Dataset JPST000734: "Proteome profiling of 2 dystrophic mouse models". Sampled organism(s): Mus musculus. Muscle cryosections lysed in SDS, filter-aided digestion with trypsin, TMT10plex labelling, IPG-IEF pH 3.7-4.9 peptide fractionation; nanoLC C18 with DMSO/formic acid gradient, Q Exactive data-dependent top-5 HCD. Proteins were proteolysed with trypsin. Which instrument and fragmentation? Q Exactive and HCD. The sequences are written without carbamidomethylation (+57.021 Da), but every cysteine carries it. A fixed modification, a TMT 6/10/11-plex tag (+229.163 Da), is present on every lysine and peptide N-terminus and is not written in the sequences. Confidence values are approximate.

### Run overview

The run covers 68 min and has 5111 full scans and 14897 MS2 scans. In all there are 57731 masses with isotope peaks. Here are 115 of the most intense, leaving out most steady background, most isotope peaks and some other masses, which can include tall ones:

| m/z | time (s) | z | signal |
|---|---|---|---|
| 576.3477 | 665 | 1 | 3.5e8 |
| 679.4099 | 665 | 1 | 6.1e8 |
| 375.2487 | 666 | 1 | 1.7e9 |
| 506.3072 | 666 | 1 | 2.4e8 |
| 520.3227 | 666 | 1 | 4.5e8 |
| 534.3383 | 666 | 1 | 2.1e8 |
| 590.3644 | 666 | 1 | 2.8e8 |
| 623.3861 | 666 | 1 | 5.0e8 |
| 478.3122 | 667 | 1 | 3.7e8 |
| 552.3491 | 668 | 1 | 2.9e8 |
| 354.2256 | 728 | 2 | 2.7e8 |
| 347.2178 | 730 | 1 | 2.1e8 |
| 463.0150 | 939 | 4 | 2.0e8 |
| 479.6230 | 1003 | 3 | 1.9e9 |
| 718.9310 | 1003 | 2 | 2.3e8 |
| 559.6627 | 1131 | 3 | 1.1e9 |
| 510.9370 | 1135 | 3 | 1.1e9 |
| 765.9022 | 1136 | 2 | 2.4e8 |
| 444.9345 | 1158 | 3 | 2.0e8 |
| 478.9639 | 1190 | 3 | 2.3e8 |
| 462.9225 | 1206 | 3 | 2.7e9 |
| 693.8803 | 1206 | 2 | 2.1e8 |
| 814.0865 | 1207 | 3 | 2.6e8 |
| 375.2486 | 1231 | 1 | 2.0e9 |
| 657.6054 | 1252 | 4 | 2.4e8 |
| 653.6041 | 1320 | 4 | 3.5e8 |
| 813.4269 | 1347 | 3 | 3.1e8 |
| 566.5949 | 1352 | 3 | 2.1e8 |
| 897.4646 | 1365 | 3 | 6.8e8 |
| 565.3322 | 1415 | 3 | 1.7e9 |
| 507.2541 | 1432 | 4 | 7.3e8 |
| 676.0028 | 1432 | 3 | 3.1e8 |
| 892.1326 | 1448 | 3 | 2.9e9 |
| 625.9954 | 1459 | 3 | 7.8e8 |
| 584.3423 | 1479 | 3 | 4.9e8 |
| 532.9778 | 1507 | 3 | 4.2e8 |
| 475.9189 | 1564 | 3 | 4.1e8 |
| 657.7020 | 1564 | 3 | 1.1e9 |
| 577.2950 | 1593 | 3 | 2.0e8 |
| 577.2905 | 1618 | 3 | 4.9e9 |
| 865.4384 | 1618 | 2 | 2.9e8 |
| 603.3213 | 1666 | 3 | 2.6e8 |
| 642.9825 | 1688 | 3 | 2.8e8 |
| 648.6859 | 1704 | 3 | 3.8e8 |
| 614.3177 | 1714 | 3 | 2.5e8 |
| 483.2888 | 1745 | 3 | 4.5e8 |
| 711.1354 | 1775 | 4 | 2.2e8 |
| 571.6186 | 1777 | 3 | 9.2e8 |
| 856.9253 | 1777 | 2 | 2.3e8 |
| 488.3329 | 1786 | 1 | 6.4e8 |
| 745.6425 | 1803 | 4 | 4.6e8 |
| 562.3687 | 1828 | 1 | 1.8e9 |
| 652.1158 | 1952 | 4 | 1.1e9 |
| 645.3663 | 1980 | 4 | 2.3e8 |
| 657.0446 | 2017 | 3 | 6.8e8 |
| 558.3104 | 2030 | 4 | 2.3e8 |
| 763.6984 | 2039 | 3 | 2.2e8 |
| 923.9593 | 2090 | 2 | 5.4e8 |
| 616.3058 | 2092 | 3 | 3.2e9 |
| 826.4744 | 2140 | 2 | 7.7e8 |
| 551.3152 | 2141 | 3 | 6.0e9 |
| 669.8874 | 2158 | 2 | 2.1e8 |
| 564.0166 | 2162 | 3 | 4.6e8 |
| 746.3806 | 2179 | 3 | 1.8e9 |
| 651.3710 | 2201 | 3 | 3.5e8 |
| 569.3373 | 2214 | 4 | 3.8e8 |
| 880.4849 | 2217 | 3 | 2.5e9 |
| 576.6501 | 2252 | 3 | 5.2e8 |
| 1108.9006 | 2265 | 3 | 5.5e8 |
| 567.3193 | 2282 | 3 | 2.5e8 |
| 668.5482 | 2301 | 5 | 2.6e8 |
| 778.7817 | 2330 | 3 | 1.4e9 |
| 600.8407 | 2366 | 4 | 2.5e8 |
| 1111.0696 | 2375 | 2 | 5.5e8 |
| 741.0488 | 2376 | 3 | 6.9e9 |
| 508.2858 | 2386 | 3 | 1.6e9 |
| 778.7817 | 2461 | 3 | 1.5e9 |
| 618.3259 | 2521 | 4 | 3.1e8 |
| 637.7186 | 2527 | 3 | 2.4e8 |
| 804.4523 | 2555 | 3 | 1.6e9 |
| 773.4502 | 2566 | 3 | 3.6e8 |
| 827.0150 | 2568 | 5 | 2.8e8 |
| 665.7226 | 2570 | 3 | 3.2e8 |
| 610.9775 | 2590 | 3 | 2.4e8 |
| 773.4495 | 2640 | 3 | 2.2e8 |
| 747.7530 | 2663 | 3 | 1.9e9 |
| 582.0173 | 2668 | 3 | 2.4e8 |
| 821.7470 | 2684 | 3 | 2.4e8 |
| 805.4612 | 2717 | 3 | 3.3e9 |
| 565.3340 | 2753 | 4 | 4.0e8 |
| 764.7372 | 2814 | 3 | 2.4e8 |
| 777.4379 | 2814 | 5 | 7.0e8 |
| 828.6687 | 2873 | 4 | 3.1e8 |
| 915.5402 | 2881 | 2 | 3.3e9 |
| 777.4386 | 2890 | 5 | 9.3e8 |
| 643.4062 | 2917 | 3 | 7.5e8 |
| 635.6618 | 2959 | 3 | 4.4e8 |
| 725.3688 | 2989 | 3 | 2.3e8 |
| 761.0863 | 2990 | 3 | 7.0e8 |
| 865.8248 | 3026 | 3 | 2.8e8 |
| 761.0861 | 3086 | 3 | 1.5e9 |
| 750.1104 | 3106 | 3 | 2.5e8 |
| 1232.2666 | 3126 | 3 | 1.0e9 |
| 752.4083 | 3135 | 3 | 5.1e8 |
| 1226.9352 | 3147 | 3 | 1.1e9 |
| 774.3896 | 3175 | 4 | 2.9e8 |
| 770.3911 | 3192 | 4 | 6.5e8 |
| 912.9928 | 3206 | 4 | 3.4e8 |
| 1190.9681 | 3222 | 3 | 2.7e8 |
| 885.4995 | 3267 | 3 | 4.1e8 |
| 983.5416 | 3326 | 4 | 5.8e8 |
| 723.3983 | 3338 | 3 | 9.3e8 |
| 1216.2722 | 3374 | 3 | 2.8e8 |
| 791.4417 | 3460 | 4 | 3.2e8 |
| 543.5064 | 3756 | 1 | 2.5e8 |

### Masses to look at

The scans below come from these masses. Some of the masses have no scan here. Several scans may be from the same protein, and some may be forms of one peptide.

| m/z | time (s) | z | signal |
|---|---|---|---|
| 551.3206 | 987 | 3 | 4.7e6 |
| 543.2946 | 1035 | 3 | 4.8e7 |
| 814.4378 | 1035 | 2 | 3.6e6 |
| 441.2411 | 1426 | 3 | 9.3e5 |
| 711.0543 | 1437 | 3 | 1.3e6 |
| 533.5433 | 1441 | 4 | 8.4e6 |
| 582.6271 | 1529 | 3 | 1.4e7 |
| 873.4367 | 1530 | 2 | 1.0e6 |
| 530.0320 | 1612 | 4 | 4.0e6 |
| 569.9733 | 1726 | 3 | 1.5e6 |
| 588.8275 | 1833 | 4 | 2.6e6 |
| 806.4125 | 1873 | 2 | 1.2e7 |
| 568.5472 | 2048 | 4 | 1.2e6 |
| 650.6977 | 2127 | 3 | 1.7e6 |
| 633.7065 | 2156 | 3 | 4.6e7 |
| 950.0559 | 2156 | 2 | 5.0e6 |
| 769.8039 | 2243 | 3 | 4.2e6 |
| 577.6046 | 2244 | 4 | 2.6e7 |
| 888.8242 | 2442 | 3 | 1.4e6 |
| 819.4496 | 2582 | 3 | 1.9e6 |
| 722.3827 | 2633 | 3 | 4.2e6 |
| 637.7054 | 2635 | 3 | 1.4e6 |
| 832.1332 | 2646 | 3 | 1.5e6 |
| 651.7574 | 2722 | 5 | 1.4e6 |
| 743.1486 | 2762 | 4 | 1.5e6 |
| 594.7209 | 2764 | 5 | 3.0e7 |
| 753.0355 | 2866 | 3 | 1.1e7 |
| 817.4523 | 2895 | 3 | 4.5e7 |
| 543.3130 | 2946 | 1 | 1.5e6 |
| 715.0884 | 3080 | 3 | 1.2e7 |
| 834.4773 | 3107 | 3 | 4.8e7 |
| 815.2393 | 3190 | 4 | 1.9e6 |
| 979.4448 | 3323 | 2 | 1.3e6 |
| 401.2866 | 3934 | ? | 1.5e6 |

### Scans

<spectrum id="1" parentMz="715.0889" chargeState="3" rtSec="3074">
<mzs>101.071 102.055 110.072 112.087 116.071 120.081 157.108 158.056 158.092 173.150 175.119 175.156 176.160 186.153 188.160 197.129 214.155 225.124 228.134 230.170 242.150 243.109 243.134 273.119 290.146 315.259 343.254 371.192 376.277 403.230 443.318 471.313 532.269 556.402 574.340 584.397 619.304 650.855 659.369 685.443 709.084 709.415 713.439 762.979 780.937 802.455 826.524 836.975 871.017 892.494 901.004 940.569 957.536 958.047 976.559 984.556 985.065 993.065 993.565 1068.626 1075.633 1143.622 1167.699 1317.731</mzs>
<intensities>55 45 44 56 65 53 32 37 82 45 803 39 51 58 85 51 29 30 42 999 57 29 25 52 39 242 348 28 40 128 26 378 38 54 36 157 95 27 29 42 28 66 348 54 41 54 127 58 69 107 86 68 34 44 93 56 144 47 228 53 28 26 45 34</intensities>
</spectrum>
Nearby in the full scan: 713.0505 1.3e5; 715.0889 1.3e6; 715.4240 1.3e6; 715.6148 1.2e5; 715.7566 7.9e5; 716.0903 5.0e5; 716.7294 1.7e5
Putative peptide: IQLELNQVKSEIDR (confidence 99%)
Fragment assignments:
y1	175.12
y2	290.15
y3	403.23
y4	532.27
y5	619.30
y6	976.56
y7	1075.63
y9	1317.73
y9++	659.37
y12++	836.98
y13++	901.00
b1	343.25
b2	471.31
b3	584.40
b4	713.44
b5	826.52
b6	940.57
b7	1068.63
b8	1167.70
b9++	762.98
b11++	871.02
b13++	985.07
y1-H2O	157.11
y1-NH3	158.09
y2-NH3	273.12
y9-NH3++	650.86
y13-NH3++	892.49
a1	315.26
a2	443.32
a3	556.40
a4	685.44
prec-H2O+++	709.08
prec-NH3+++	709.42
QL-CO internal	214.16
LE-H2O internal	225.12
LN internal	228.13
QL internal	242.15
NQ internal	243.11
LE internal	243.13
QLE internal	371.19
KSE internal	574.34
immonium Q	101.07
immonium E	102.06
immonium R-NH3	112.09
intact tag	230.17

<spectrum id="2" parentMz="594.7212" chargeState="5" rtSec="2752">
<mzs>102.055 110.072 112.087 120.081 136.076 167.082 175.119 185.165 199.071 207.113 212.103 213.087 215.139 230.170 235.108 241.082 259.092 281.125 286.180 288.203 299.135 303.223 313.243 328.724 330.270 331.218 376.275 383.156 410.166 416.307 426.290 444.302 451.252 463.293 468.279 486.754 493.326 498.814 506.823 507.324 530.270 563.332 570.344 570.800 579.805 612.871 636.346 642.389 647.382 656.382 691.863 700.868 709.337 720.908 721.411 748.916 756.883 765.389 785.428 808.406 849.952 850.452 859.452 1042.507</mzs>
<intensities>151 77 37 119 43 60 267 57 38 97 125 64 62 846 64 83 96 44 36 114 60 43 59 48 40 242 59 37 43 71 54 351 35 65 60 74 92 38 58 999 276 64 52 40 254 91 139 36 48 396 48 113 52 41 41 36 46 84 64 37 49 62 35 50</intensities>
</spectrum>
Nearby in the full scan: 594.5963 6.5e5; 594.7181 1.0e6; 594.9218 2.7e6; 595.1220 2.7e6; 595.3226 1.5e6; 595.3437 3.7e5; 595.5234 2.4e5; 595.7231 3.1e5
Putative peptide: TIPDKPNSEEEIVSFVEEHRR (confidence 98%)
Fragment assignments:
y1	175.12
y3	468.28
y7++	486.75
y8++	530.27
y9++	579.81
y10++	636.35
y11++	700.87
y12++	765.39
b1	331.22
b2	444.30
b4	656.38
b5++	507.32
b7++	612.87
b9++	720.91
b10++	785.43
b11++	849.95
y3-NH3	451.25
y5-NH3	709.34
y6-NH3	808.41
y8-NH3	1042.51
y9-H2O++	570.80
y11-H2O++	691.86
y12-NH3++	756.88
b2-H2O	426.29
b5-NH3++	498.81
b8-H2O++	647.38
a1	303.22
a2	416.31
SF-CO internal	207.11
PN internal	212.10
PD internal	213.09
SF internal	235.11
EE-H2O internal	241.08
EE internal	259.09
PNS-H2O internal	281.13
PNS internal	299.14
PDK internal	570.34
immonium E	102.06
immonium H	110.07
immonium R-NH3	112.09
immonium F	120.08
intact tag	230.17
b9++ isotope	721.41
b11++ isotope	850.45

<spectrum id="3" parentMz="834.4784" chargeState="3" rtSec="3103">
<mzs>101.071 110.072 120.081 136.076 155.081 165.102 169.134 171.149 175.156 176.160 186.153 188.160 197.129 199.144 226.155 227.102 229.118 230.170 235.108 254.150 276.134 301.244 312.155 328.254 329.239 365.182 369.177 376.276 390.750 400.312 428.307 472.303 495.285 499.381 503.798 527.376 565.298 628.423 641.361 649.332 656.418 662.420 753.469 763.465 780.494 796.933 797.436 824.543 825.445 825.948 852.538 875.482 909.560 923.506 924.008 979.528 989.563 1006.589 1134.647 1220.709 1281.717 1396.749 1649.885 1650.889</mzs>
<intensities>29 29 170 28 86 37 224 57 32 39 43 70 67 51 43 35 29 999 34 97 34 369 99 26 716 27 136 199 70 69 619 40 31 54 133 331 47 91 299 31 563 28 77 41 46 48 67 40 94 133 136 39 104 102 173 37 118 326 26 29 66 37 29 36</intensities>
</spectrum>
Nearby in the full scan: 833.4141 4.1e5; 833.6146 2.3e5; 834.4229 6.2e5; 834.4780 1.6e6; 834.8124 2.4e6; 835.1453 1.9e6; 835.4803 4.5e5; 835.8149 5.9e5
Putative peptide: VVVEPVGPVDFQPETFRK (confidence 99%)
Fragment assignments:
y1	376.28
y4	780.49
y4++	390.75
y6	1006.59
y6++	503.80
y7	1134.65
y8	1281.72
y8++	641.36
y9	1396.75
y11++	796.93
y12	1649.89
y12++	825.45
y14++	923.51
b1	329.24
b2	428.31
b3	527.38
b4	656.42
b5	753.47
b6	852.54
b7	909.56
b10	1220.71
y3-NH3	662.42
y4-NH3	763.47
y6-NH3	989.56
y6-NH3++	495.29
a1	301.24
a2	400.31
a3	499.38
a4	628.42
a6	824.54
GP internal	155.08
PV-CO internal	169.13
VV-CO internal	171.15
PV internal	197.13
VV internal	199.14
EP internal	227.10
VE internal	229.12
PVG internal	254.15
FQ internal	276.13
PVD internal	312.16
GPVD internal	369.18
PVGPVD internal	565.30
immonium Q	101.07
immonium F	120.08
intact tag	230.17
y11++ isotope	797.44
y12++ isotope	825.95
y14++ isotope	924.01
y12 isotope	1650.89

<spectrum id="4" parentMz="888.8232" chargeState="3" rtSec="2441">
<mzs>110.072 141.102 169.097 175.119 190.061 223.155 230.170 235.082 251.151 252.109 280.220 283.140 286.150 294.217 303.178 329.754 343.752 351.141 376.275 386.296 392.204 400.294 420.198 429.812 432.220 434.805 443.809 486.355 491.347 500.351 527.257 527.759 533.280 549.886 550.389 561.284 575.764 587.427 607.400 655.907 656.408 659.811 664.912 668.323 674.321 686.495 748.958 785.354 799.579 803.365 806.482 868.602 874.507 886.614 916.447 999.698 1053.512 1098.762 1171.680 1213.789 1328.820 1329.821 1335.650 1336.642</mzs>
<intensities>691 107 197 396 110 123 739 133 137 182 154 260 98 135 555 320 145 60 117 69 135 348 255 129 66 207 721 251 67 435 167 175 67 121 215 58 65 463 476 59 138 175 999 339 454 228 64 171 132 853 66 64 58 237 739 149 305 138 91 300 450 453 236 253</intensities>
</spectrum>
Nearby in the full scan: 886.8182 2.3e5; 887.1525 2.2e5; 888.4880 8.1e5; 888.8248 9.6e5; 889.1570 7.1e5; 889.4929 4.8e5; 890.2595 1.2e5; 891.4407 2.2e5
Putative peptide: KVLSLVDDPANHIENQEQR via the M+1 peak (confidence 99%)
Fragment assignments:
y1	175.12
y2	303.18
y3	432.22
y5	674.32
y6	803.37
y7	916.45
y8	1053.51
y8++	527.26
y11	1335.65
y11++	668.32
b1	587.43
b1++	294.22
b2	686.50
b2++	343.75
b3	799.58
b3++	400.29
b4	886.61
b4++	443.81
b5	999.70
b5++	500.35
b6	1098.76
b6++	549.89
b7	1213.79
b7++	607.40
b8	1328.82
b8++	664.91
b10++	748.96
b12++	874.51
y2-NH3	286.15
y6-H2O	785.35
y9-NH3++	575.76
y11-NH3++	659.81
b4-H2O	868.60
b4-H2O++	434.81
b5-H2O++	491.35
b8-H2O++	655.91
PA-CO internal	141.10
PA internal	169.10
HI-CO internal	223.16
HI internal	251.15
NH internal	252.11
PAN internal	283.14
PANH internal	420.20
PANHI internal	533.28
immonium H	110.07
intact tag	230.17
y8++ isotope	527.76
b6++ isotope	550.39
b8-H2O++ isotope	656.41
b8 isotope	1329.82

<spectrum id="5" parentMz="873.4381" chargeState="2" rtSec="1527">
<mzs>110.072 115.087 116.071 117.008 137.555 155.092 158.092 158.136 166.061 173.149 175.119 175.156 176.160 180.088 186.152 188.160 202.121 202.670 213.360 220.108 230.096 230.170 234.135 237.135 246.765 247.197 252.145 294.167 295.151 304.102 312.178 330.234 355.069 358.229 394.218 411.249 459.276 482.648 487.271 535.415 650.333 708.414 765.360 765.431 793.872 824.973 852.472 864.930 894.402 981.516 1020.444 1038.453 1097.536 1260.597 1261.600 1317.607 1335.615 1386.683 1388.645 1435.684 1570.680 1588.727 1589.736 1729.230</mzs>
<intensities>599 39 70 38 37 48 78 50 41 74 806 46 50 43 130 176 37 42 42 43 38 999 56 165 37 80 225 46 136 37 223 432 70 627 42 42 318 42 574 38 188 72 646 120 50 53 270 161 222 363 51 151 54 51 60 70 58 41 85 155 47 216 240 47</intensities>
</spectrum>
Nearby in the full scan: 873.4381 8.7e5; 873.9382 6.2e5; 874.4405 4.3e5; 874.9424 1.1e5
Putative peptide: QEYDESGPSIVHR (confidence 99%)
Fragment assignments:
y1	175.12
y2	312.18
y3	411.25
y6	708.41
y7	765.43
y8	852.47
y9	981.52
y12	1388.65
b1	358.23
b2	487.27
b3	650.33
b4	765.36
b5	894.40
b7	1038.45
b10	1335.62
y1-NH3	158.09
y2-H2O	294.17
y2-NH3	295.15
y3-NH3	394.22
b7-H2O	1020.44
b10-H2O	1317.61
a1	330.23
a2	459.28
prec-NH3++	864.93
VH internal	237.14
immonium H	110.07
intact tag	230.17

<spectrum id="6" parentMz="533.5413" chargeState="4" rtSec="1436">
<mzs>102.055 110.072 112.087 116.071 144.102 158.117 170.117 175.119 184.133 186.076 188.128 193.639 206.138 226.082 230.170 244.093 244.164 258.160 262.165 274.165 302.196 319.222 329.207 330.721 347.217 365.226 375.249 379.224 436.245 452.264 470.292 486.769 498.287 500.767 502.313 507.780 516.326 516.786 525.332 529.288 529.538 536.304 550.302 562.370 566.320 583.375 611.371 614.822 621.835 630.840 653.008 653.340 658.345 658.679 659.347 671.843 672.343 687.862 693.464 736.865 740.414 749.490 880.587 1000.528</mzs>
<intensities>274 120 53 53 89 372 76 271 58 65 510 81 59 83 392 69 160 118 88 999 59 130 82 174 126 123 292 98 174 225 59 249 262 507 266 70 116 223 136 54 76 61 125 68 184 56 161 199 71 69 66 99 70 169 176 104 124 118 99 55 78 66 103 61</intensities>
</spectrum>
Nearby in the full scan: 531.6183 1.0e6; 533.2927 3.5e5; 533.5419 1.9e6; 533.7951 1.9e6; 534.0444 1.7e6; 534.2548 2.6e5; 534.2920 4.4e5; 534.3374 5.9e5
Putative peptide: RELENEVENEQKR (confidence 99%)
Fragment assignments:
y1	175.12
y3++	330.72
y5++	452.26
y6++	516.79
y7++	566.32
y8++	630.84
y9++	687.86
b1++	193.64
b2++	258.16
b4++	379.22
b5++	436.25
b6	1000.53
b6++	500.77
b7++	550.30
b8++	614.82
b9++	671.84
y6-H2O++	507.78
y8-H2O++	621.84
b2-NH3	498.29
b3-NH3	611.37
b4-NH3	740.41
prec-NH3++++	529.29
immonium E	102.06
immonium R-NH3	112.09
intact tag	230.17
prec-NH3++++ isotope	529.54
b9++ isotope	672.34

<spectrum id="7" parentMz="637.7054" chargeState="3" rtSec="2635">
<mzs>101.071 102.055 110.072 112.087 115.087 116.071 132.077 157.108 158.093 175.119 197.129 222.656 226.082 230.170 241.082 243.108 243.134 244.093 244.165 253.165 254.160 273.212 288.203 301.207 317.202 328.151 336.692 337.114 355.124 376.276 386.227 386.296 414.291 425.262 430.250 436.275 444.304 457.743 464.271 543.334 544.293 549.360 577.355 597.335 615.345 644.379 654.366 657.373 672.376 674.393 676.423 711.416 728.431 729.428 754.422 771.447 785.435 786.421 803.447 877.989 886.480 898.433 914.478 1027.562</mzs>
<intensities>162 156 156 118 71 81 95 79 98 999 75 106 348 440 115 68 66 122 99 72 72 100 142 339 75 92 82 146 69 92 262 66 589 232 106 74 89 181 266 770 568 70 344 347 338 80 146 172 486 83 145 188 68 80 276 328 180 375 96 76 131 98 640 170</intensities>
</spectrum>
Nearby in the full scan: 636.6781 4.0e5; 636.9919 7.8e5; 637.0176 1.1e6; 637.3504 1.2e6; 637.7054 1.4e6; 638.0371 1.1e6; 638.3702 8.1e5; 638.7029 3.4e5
Putative peptide: ALEENQLIPTELRR (confidence 90%)
Fragment assignments:
y1	175.12
y3	444.30
y3++	222.66
y5	674.39
y6	771.45
y6++	386.23
b1	301.21
b2	414.29
b3	543.33
b4	672.38
b5	786.42
b6	914.48
b7	1027.56
y1-H2O	157.11
y1-NH3	158.09
y5-NH3	657.37
y6-NH3	754.42
b4-H2O	654.37
a1	273.21
a2	386.30
a4	644.38
a6	886.48
EN-H2O internal	226.08
NQ internal	243.11
LE internal	243.13
EN internal	244.09
PTE internal	328.15
PTELR internal	597.34
immonium Q	101.07
immonium E	102.06
immonium R-NH3	112.09
intact tag	230.17

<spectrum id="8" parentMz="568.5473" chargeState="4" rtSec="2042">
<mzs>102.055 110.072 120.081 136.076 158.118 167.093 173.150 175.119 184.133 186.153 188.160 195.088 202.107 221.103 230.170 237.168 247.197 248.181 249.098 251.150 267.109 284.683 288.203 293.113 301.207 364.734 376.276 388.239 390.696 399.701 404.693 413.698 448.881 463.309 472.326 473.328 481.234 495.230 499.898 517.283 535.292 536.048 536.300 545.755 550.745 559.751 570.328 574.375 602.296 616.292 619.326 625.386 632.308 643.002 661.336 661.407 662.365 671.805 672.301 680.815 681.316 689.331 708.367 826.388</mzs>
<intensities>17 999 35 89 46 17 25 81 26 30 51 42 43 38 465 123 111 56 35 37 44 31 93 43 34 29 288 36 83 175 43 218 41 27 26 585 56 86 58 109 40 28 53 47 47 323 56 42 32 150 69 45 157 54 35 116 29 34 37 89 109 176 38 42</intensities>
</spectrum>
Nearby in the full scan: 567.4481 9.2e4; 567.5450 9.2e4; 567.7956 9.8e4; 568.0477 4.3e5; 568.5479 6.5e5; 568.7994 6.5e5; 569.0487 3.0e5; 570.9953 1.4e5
Putative peptide: ASEN(+0.98)GHYELEHLSTPK (confidence 99%)
Fragment assignments:
y1	376.28
y2	473.33
y2++	237.17
y3	574.38
y4	661.41
b1	301.21
b2	388.24
b3	517.28
b4	632.31
b5	689.33
b6	826.39
b6++	413.70
b7++	495.23
b8++	559.75
b9++	616.29
b10++	680.82
b11+++	499.90
b5-NH3	672.30
b6-H2O++	404.69
b8-H2O++	550.75
b10-H2O++	671.81
a5	661.34
GH-CO internal	167.09
GH internal	195.09
EH-H2O internal	249.10
HL internal	251.15
EH internal	267.11
YE internal	293.11
immonium E	102.06
immonium H	110.07
immonium Y	136.08
intact tag	230.17
b10++ isotope	681.32

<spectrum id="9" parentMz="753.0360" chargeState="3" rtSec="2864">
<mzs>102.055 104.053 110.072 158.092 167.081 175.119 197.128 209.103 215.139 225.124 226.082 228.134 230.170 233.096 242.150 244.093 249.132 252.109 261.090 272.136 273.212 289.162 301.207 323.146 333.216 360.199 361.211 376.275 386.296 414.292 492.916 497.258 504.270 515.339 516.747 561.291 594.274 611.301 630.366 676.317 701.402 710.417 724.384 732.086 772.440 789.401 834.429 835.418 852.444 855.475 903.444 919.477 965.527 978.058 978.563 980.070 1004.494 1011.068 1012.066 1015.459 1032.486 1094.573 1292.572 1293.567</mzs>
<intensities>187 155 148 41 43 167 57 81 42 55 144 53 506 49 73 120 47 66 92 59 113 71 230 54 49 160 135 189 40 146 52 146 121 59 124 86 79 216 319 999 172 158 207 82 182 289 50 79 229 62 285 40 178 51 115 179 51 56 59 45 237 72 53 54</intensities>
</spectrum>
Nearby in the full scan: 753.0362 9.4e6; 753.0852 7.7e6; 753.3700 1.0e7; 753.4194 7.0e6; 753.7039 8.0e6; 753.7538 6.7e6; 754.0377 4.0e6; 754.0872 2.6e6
Putative peptide: ME(+14.02)GDLNEMEIQLNHANR (confidence 90%)
Fragment assignments:
y1	175.12
y2	289.16
y3	360.20
y4	497.26
y4++	249.13
y5	611.30
y6	724.38
y7	852.44
y8	965.53
y9	1094.57
b1	361.21
b2	504.27
b3	561.29
b4	676.32
b5	789.40
b6	903.44
b7	1032.49
b9	1292.57
y1-NH3	158.09
y2-NH3	272.14
y5-NH3	594.27
y7-NH3	835.42
b7-NH3	1015.46
a1	333.22
a7	1004.49
HA internal	209.10
NE-H2O internal	226.08
LN internal	228.13
EM-CO internal	233.10
IQ internal	242.15
NE internal	244.09
NH internal	252.11
EM internal	261.09
NHA internal	323.15
immonium E	102.06
immonium M	104.05
immonium H	110.07
intact tag	230.17
b9 isotope	1293.57

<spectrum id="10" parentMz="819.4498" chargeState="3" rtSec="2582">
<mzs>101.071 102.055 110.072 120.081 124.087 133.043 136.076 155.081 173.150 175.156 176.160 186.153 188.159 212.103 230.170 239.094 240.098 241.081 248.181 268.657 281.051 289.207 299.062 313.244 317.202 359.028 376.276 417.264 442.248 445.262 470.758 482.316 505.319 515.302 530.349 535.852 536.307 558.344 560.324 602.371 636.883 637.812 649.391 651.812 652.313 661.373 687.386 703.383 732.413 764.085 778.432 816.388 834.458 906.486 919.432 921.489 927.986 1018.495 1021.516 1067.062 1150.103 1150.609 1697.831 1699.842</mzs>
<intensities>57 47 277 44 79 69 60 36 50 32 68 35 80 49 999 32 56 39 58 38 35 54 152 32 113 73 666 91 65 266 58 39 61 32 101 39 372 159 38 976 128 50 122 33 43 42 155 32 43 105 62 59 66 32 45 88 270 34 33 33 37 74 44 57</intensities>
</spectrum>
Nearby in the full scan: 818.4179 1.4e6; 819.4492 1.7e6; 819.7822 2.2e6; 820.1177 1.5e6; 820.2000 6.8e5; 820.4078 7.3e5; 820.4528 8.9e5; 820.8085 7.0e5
Putative peptide: SQIEFSLCTSKDPEK (confidence 99%)
Fragment assignments:
y1	376.28
y2	505.32
y3	602.37
b1	317.20
b2	445.26
b3	558.34
b4	687.39
b5	834.46
b6	921.49
b12++	927.99
a1	289.21
a2	417.26
a3	530.35
SKD internal	560.32
TSKD internal	661.37
immonium Q	101.07
immonium E	102.06
immonium F	120.08
immonium C(cam)	133.04
intact tag	230.17

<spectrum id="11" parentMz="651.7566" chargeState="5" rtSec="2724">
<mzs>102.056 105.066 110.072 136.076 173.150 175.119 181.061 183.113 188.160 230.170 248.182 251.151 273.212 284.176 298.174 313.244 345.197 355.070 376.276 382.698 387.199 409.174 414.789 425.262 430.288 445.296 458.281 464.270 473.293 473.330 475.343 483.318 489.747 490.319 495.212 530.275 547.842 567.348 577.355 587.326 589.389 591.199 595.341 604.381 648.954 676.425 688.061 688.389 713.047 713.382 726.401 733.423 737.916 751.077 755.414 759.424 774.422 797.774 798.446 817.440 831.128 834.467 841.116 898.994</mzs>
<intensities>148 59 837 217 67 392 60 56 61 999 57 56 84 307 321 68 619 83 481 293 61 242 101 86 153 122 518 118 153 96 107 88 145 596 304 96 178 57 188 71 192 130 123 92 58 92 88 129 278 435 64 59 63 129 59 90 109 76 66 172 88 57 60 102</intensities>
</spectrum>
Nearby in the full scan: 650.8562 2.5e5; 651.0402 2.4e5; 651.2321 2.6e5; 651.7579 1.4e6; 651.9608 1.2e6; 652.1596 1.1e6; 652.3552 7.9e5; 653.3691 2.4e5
Putative peptide: KIQHELEEAEERADIAESQ(+0.98)VNK (confidence 25%); KIQHELEEAEERADIAESQVNK via the M+1 peak (confidence 10%)
Fragment assignments, assuming the first:
y1	376.28
y2	490.32
y3	589.39
b3++	414.79
b4++	483.32
b5++	547.84
b6++	604.38
b8++	733.42
b14+++	713.05
b16+++	774.42
b17+++	817.44
y2-NH3	473.29
immonium E	102.06
immonium H	110.07
intact tag	230.17
b14+++ isotope	713.38

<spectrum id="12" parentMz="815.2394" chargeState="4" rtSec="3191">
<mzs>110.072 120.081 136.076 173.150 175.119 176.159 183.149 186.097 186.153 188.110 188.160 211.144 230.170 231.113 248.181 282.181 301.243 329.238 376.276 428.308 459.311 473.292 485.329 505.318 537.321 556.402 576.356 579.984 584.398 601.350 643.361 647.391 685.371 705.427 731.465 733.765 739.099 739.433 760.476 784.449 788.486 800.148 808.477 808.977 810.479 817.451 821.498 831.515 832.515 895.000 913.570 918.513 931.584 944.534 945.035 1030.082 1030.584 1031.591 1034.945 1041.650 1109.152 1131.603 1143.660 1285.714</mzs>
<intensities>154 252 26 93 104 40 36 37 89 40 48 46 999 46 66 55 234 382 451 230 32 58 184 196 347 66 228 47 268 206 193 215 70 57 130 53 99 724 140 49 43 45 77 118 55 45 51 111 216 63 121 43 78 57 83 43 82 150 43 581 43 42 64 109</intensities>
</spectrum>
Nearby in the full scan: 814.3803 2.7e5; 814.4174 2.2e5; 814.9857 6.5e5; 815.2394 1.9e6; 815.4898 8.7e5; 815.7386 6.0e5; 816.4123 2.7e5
Putative peptide: VVGVFTVPDKDGKADPLALAAEK via the M+1 peak (confidence 99%)
Fragment assignments:
y1	376.28
y2	505.32
y3	576.36
y4	647.39
y5	760.48
y6	831.52
y8	1041.65
y12++	821.50
y14+++	705.43
b1	329.24
b2	428.31
b3	485.33
b4	584.40
b5	731.47
b6	832.52
b7	931.58
b9	1143.66
b11++	808.48
b15+++	739.43
b7-H2O	913.57
a1	301.24
a4	556.40
prec-H2O++++	810.48
PL-CO internal	183.15
PL internal	211.14
PLA internal	282.18
DK internal	473.29
DGKA internal	601.35
PDKD internal	685.37
immonium F	120.08
intact tag	230.17
b11++ isotope	808.98

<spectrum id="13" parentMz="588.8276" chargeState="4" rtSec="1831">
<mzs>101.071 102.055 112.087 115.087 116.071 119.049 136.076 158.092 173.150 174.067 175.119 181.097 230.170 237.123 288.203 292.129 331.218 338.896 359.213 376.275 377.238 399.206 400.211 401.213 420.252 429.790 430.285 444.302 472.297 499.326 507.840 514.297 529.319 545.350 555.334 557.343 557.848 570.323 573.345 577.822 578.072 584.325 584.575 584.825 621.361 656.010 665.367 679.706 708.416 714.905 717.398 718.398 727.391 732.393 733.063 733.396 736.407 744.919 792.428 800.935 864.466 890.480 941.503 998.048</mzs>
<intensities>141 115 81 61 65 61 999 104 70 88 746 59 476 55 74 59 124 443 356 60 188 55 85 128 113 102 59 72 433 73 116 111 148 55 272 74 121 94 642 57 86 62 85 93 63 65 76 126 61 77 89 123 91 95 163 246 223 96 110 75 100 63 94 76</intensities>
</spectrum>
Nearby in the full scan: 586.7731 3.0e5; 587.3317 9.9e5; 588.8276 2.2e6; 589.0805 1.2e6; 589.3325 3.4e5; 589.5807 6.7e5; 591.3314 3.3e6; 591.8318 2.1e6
Putative peptide: ELTYQTEEDRKNVLR (confidence 99%)
Fragment assignments:
y1	175.12
y2	288.20
y5++	429.79
y6++	507.84
y6+++	338.90
y7+++	377.24
y8+++	420.25
y10++	744.92
y12++	890.48
y14+++	665.37
b1	359.21
b2	472.30
b3	573.35
b4	736.41
b5	864.47
b12+++	656.01
y1-NH3	158.09
y6-NH3++	499.33
y8-NH3++	621.36
b3-H2O	555.33
b4-H2O	718.40
a1	331.22
a2	444.30
a3	545.35
a4	708.42
prec-H2O++++	584.33
prec-NH3++++	584.58
YQ internal	292.13
immonium Q	101.07
immonium E	102.06
immonium R-NH3	112.09
immonium Y	136.08
intact tag	230.17
prec-NH3++++ isotope	584.83

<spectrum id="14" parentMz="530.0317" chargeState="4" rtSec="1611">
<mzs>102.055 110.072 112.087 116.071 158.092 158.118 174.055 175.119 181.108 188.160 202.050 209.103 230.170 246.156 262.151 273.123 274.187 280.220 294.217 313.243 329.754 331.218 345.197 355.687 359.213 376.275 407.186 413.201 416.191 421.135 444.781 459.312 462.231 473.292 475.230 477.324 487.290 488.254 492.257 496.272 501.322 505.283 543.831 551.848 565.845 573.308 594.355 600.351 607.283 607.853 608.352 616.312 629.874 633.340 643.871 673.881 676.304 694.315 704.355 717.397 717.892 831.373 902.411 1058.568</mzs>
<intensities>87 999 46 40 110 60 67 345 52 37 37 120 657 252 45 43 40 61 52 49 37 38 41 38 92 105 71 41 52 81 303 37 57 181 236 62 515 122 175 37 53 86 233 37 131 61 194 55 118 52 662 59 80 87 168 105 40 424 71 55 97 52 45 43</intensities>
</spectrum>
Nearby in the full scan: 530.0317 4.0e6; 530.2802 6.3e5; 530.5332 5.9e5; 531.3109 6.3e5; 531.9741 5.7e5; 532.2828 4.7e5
Putative peptide: EEQKLEAHSDW(+31.99)VR (confidence 90%)
Fragment assignments:
y1	175.12
y2	274.19
y3	492.26
y4	607.28
y5	694.32
y6	831.37
y6++	416.19
y7	902.41
b1	359.21
b2	488.25
b3	616.31
b4++	487.29
b5++	543.83
b6++	608.35
b7++	643.87
y1-NH3	158.09
y3-NH3	475.23
y5-H2O	676.30
y6-H2O++	407.19
a1	331.22
AH-CO internal	181.11
AH internal	209.10
SDW(+31.99) internal	421.14
immonium E	102.06
immonium H	110.07
immonium R-NH3	112.09
intact tag	230.17

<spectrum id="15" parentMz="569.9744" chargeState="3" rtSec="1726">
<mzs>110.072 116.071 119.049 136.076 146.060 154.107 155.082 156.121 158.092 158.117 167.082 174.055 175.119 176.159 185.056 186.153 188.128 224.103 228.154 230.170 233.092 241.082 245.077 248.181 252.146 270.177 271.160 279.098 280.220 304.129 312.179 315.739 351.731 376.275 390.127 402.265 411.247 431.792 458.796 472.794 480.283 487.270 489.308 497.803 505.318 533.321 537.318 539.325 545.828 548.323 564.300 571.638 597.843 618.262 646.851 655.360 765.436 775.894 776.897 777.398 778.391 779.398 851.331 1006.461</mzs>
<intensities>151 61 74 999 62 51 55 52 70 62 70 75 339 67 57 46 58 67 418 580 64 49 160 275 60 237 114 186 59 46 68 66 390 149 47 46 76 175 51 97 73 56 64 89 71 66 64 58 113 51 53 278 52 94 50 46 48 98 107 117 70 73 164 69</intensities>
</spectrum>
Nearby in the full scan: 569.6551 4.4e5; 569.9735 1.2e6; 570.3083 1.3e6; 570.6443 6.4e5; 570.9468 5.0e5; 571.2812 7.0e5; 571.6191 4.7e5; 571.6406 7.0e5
Putative peptide: KDLEEW(+31.99)NQR (confidence 40%)
Fragment assignments:
y1	175.12
y7	1006.46
b2++	351.73
b4++	472.79
b5++	537.32
y1-NH3	158.09
y4-NH3	618.26
prec-NH3+++	564.30
intact tag	230.17

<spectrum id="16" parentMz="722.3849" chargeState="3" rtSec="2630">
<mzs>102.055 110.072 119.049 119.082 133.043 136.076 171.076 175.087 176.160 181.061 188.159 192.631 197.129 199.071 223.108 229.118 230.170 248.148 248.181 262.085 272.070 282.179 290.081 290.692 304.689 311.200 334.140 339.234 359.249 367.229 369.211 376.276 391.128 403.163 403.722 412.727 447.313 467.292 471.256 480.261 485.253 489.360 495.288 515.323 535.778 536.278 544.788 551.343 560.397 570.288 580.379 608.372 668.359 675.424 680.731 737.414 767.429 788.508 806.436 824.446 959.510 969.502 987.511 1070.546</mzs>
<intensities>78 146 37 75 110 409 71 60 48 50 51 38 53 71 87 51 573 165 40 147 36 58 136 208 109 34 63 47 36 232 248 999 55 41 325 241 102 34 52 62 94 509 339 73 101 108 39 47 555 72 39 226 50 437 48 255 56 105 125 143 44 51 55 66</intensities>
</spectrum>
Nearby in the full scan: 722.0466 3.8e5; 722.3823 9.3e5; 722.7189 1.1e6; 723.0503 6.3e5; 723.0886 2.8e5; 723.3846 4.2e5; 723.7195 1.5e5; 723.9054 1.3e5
Putative peptide: HQIQ(+0.98)SYTCEIDALK (confidence 99%)
Fragment assignments:
y1	376.28
y2	489.36
y3	560.40
y4	675.42
y5	788.51
b1	367.23
b2	495.29
b2++	248.15
b3	608.37
b3++	304.69
b4	737.41
b4++	369.21
b5	824.45
b5++	412.73
b6	987.51
b7++	544.79
y1-NH3	359.25
b5-H2O	806.44
b5-H2O++	403.72
b6-H2O	969.50
b6-H2O++	485.25
b7-H2O	1070.55
b7-H2O++	535.78
a1	339.23
a2	467.29
a3	580.38
a6	959.51
ID internal	229.12
TC internal	262.09
CE-H2O internal	272.07
CE internal	290.08
TCE internal	391.13
CEI internal	403.16
immonium E	102.06
immonium H	110.07
immonium C(cam)	133.04
immonium Y	136.08
intact tag	230.17
b7-H2O++ isotope	536.28

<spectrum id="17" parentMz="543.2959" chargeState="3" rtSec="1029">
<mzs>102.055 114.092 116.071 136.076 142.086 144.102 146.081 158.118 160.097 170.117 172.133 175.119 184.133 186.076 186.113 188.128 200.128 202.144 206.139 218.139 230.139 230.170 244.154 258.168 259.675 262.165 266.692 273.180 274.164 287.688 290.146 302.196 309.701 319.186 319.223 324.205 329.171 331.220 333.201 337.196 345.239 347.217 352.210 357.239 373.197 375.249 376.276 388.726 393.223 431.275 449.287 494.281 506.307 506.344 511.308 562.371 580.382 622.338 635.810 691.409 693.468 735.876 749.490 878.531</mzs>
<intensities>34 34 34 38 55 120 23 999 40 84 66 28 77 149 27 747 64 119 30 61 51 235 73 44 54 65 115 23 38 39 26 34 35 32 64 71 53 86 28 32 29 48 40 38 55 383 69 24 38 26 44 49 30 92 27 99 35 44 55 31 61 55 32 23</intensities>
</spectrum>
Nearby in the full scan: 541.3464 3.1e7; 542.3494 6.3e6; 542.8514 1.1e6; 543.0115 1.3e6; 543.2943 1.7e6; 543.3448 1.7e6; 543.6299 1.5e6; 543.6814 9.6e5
Putative peptide: TYQTEEDRK (confidence 85%)
Fragment assignments:
y1	376.28
y2++	266.69
y3++	324.21
y4++	388.73
b1	331.22
b2	494.28
b3	622.34
immonium E	102.06
immonium Y	136.08
intact tag	230.17

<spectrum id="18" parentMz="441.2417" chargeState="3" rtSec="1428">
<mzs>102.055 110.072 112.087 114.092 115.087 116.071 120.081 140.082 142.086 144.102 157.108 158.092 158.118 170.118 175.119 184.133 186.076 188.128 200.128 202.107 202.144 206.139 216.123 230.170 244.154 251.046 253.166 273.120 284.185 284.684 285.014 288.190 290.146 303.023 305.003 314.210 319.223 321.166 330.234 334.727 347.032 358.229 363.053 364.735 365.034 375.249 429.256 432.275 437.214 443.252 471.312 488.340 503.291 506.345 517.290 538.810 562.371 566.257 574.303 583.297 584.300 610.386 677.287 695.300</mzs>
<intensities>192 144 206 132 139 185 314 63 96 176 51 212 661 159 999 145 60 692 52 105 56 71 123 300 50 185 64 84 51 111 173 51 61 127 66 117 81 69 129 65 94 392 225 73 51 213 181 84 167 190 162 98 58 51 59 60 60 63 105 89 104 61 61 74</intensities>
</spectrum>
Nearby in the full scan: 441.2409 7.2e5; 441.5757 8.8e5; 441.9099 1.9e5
Putative peptide: QLREEFDR (confidence 99%)
Fragment assignments:
y1	175.12
y2	290.15
y3	437.21
y4	566.26
y5	695.30
b1	358.23
b2	471.31
b3++	314.21
b5++	443.25
b7++	574.30
y1-H2O	157.11
y1-NH3	158.09
y2-NH3	273.12
y5-H2O	677.29
b3-NH3	610.39
a1	330.23
immonium E	102.06
immonium R-NH3	112.09
immonium F	120.08
intact tag	230.17

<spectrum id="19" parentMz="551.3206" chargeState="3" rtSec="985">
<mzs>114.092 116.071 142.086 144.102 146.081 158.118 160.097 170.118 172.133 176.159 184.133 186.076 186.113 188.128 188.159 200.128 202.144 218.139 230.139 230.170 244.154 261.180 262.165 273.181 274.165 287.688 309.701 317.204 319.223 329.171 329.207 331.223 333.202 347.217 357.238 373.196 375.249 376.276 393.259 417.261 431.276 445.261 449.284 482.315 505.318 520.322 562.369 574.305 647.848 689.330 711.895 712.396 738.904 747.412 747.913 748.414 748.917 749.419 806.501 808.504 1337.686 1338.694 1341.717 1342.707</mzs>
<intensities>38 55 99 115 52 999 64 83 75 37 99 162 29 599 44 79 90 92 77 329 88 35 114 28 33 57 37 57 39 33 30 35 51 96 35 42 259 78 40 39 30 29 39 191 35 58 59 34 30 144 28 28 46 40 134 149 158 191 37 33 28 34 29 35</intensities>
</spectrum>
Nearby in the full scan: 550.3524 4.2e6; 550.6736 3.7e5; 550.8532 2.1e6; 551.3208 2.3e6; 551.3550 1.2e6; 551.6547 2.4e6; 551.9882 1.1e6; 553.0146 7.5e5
Putative peptide: SQEDTKEK (confidence 90%)
Fragment assignments:
y1	376.28
y2	505.32
y4++	482.32
b1	317.20
b2	445.26
b3	574.31
b4	689.33
y2-H2O++	244.15
a2	417.26
intact tag	230.17

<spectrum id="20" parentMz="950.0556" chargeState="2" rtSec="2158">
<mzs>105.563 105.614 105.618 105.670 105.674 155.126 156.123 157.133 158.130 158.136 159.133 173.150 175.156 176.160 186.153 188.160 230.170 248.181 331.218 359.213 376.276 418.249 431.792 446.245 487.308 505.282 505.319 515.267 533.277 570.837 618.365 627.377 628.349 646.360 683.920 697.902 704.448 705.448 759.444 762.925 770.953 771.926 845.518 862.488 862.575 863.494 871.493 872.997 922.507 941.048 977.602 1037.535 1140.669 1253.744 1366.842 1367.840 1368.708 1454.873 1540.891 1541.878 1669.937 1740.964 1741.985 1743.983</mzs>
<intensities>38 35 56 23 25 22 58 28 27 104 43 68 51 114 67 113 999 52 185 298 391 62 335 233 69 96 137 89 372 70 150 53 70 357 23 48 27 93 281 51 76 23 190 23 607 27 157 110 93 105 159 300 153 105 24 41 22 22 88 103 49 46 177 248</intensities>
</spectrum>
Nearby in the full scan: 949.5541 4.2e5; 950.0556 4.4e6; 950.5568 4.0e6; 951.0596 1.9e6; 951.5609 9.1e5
Putative peptide: ESSLLYDKEK (confidence 99%)
Fragment assignments:
y1	376.28
y2	505.32
y3	862.58
y4	977.60
y5	1140.67
y5++	570.84
y6	1253.74
y6++	627.38
y7	1366.84
y7++	683.92
y9	1540.89
y9++	770.95
b1	359.21
b2	446.25
b3	533.28
b4	646.36
b5	759.44
b6	922.51
b7	1037.54
b8++	697.90
y2-H2O	487.31
b3-H2O	515.27
b4-H2O	628.35
a1	331.22
a2	418.25
a3	505.28
a4	618.37
prec-H2O++	941.05
intact tag	230.17

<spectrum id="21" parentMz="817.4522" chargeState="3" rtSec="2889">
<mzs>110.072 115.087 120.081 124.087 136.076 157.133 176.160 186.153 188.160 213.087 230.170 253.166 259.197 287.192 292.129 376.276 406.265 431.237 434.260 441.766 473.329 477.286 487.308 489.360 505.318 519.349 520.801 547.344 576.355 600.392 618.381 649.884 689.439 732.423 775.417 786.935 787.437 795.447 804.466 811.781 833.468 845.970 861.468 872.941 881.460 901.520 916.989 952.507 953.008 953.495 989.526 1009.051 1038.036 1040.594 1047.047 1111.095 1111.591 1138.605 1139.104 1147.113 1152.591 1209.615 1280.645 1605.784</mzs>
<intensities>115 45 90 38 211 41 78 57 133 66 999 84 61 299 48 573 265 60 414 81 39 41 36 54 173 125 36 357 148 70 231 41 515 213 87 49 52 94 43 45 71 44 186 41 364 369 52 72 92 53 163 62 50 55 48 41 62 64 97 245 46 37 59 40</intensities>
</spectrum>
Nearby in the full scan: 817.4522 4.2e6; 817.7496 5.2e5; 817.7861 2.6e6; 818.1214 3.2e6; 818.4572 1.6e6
Putative peptide: GFLANEQYGALRPDLAEK (confidence 99%)
Fragment assignments:
y1	376.28
y2	505.32
y2++	253.17
y3	576.36
y4	689.44
y5	804.47
y6	901.52
y10++	649.88
y12++	795.45
y14++	916.99
y15++	952.51
y16++	1009.05
b1	287.19
b2	434.26
b3	547.34
b4	618.38
b5	732.42
b6	861.47
b7	989.53
b8	1152.59
b9	1209.62
b10	1280.65
b12++	775.42
b14++	881.46
b17++	1038.04
y2-H2O	487.31
y5-NH3	787.44
y7-NH3	1040.59
y7-NH3++	520.80
y12-NH3++	786.94
b14-NH3++	872.94
a1	259.20
a2	406.27
a3	519.35
a6	833.47
prec-NH3+++	811.78
PD internal	213.09
QY internal	292.13
immonium F	120.08
immonium Y	136.08
intact tag	230.17
y15++ isotope	953.01

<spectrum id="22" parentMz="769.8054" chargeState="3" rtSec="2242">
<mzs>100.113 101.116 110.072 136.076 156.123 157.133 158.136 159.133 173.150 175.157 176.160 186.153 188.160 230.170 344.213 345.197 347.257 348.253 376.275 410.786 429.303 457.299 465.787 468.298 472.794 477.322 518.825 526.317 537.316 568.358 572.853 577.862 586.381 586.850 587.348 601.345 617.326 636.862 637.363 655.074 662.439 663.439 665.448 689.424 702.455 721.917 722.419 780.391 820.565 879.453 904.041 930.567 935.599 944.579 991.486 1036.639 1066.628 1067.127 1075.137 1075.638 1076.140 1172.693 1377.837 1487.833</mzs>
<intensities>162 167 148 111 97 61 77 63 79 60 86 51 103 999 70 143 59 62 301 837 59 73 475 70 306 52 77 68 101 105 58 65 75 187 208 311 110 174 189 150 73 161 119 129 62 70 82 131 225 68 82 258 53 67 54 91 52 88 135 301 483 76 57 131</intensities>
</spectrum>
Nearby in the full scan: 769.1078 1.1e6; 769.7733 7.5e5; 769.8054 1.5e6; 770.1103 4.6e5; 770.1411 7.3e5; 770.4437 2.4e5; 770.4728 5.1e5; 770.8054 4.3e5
Putative peptide: DKLDLEVTDSKK (confidence 99%)
Fragment assignments:
y1	376.28
y3	820.57
y3++	410.79
y4	935.60
y4++	468.30
y5	1036.64
y5++	518.83
y6++	568.36
y8	1377.84
y8++	689.42
y11+++	655.07
b1	345.20
b2	702.46
b4	930.57
b4++	465.79
b6	1172.69
b6++	586.85
b9	1487.83
KLD internal	586.38
intact tag	230.17
b6++ isotope	587.35

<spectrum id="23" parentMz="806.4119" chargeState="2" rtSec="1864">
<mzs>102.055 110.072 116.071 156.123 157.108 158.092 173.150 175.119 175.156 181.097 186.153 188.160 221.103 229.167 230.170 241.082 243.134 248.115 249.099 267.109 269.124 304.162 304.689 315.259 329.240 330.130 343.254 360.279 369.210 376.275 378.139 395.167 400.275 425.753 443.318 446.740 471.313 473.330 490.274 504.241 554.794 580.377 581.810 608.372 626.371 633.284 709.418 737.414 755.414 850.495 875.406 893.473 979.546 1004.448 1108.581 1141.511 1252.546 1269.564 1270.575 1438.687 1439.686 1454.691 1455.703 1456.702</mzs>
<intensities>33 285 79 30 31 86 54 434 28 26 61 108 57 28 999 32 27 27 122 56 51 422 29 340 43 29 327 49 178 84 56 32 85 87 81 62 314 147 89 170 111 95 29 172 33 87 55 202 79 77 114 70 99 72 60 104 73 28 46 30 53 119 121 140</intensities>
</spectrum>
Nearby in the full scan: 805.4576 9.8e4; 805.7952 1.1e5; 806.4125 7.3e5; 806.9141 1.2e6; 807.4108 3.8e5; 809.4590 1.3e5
Putative peptide: IQHELEEAEER (confidence 50%); LQHELEEAEER (confidence 50%)
The sequence fits with Ile and with Leu.
Fragment assignments, assuming the first:
y1	175.12
y2	304.16
y4	504.24
y5	633.28
y7	875.41
y8	1004.45
y9	1141.51
y10	1269.56
b1	343.25
b2	471.31
b3	608.37
b4	737.41
b5	850.50
b5++	425.75
b6	979.55
b6++	490.27
b7	1108.58
b7++	554.79
y1-H2O	157.11
y1-NH3	158.09
y10-NH3	1252.55
a1	315.26
a2	443.32
a3	580.38
a4	709.42
EL internal	243.13
HE-H2O internal	249.10
HE internal	267.11
EEA internal	330.13
QHE internal	395.17
immonium E	102.06
immonium H	110.07
intact tag	230.17

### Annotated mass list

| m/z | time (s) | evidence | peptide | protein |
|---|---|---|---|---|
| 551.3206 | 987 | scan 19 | SQEDTKEK | Snupn |
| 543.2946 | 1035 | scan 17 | TYQTEEDRK | Myh4 (or a close relative) |
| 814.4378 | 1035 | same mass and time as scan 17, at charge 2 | TYQTEEDRK | Myh4 (or a close relative) |
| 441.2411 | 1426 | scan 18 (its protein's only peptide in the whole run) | QLREEFDR | Arhgap6 (rests on one peptide) |
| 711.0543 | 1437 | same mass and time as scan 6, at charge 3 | RELENEVENEQKR | Myh4 |
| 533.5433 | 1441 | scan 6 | RELENEVENEQKR | Myh4 |
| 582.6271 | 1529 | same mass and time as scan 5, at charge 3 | QEYDESGPSIVHR | Actg1 (or a close relative) |
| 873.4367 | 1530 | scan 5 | QEYDESGPSIVHR | Actg1 (or a close relative) |
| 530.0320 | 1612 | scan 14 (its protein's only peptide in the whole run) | EEQKLEAHSDW(+31.99)VR | Sec13 (rests on one peptide) |
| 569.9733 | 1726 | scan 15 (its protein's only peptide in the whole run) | KDLEEW(+31.99)NQR (only a guess) | Cltb, if the peptide is right (rests on one peptide) |
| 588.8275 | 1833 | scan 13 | ELTYQTEEDRKNVLR | Myh4 (or a close relative) |
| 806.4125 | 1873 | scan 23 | IQHELEEAEER (I or L uncertain) | Myh4 (or a close relative) |
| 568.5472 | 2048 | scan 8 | ASEN(+0.98)GHYELEHLSTPK | Snupn |
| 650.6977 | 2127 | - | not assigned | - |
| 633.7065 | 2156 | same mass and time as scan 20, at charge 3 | ESSLLYDKEK | Erap1 |
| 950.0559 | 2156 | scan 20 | ESSLLYDKEK | Erap1 |
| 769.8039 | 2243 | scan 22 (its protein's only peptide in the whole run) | DKLDLEVTDSKK | Uso1 (rests on one peptide) |
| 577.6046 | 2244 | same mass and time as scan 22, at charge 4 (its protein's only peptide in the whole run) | DKLDLEVTDSKK | Uso1 (rests on one peptide) |
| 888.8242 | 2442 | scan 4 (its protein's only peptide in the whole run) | KVLSLVDDPANHIENQEQR via the M+1 peak | Mrpl37 (rests on one peptide) |
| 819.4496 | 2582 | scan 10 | SQIEFSLCTSKDPEK | Erap1 |
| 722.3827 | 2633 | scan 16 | HQIQ(+0.98)SYTCEIDALK | Des |
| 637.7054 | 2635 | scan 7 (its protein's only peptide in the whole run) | ALEENQLIPTELRR | Imp4 (rests on one peptide) |
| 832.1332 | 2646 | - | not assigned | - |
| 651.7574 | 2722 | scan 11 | KIQHELEEAEERADIAESQ(+0.98)VNK (only a guess) | Myh4 (or a close relative), if the peptide is right |
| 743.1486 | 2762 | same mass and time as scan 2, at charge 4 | TIPDKPNSEEEIVSFVEEHRR | Casq1 |
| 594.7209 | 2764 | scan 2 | TIPDKPNSEEEIVSFVEEHRR | Casq1 |
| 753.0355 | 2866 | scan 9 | ME(+14.02)GDLNEMEIQLNHANR | Myh4 (or a close relative) |
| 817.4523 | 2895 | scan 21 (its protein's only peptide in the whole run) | GFLANEQYGALRPDLAEK | Nt5c (rests on one peptide) |
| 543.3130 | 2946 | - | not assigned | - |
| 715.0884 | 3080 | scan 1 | IQLELNQVKSEIDR | Myh4 (or a close relative) |
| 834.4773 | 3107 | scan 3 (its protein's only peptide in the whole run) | VVVEPVGPVDFQPETFRK | Mrpl37 (rests on one peptide) |
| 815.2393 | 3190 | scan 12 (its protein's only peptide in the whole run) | VVGVFTVPDKDGKADPLALAAEK via the M+1 peak | Aldh1l2 (rests on one peptide) |
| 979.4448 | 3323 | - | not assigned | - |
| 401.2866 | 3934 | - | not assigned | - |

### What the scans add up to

- Scans 1, 6, 9, 13, 17 and 23: 6 peptides of Myosin-4 (Myh4, Q5SX39). These scans cover residues 1565-1578, 1622-1638, 1824-1836, 1853-1867 and 1903-1913 of its 1939 residues. 5 of the peptides could also come from a close relative. Scan 11 may belong here too.
- Scans 3 and 4: 2 peptides of Large ribosomal subunit protein mL37 (Mrpl37, Q921S7). These scans cover residues 135-153 and 396-413 of its 423 residues.
- Scans 8 and 19: 2 peptides of Snurportin-1 (Snupn, Q80W37). These scans cover residues 317-324 and 329-344 of its 358 residues.
- Scans 10 and 20: 2 peptides of Endoplasmic reticulum aminopeptidase 1 (Erap1, Q9EQH2). These scans cover residues 318-327 and 788-802 of its 930 residues.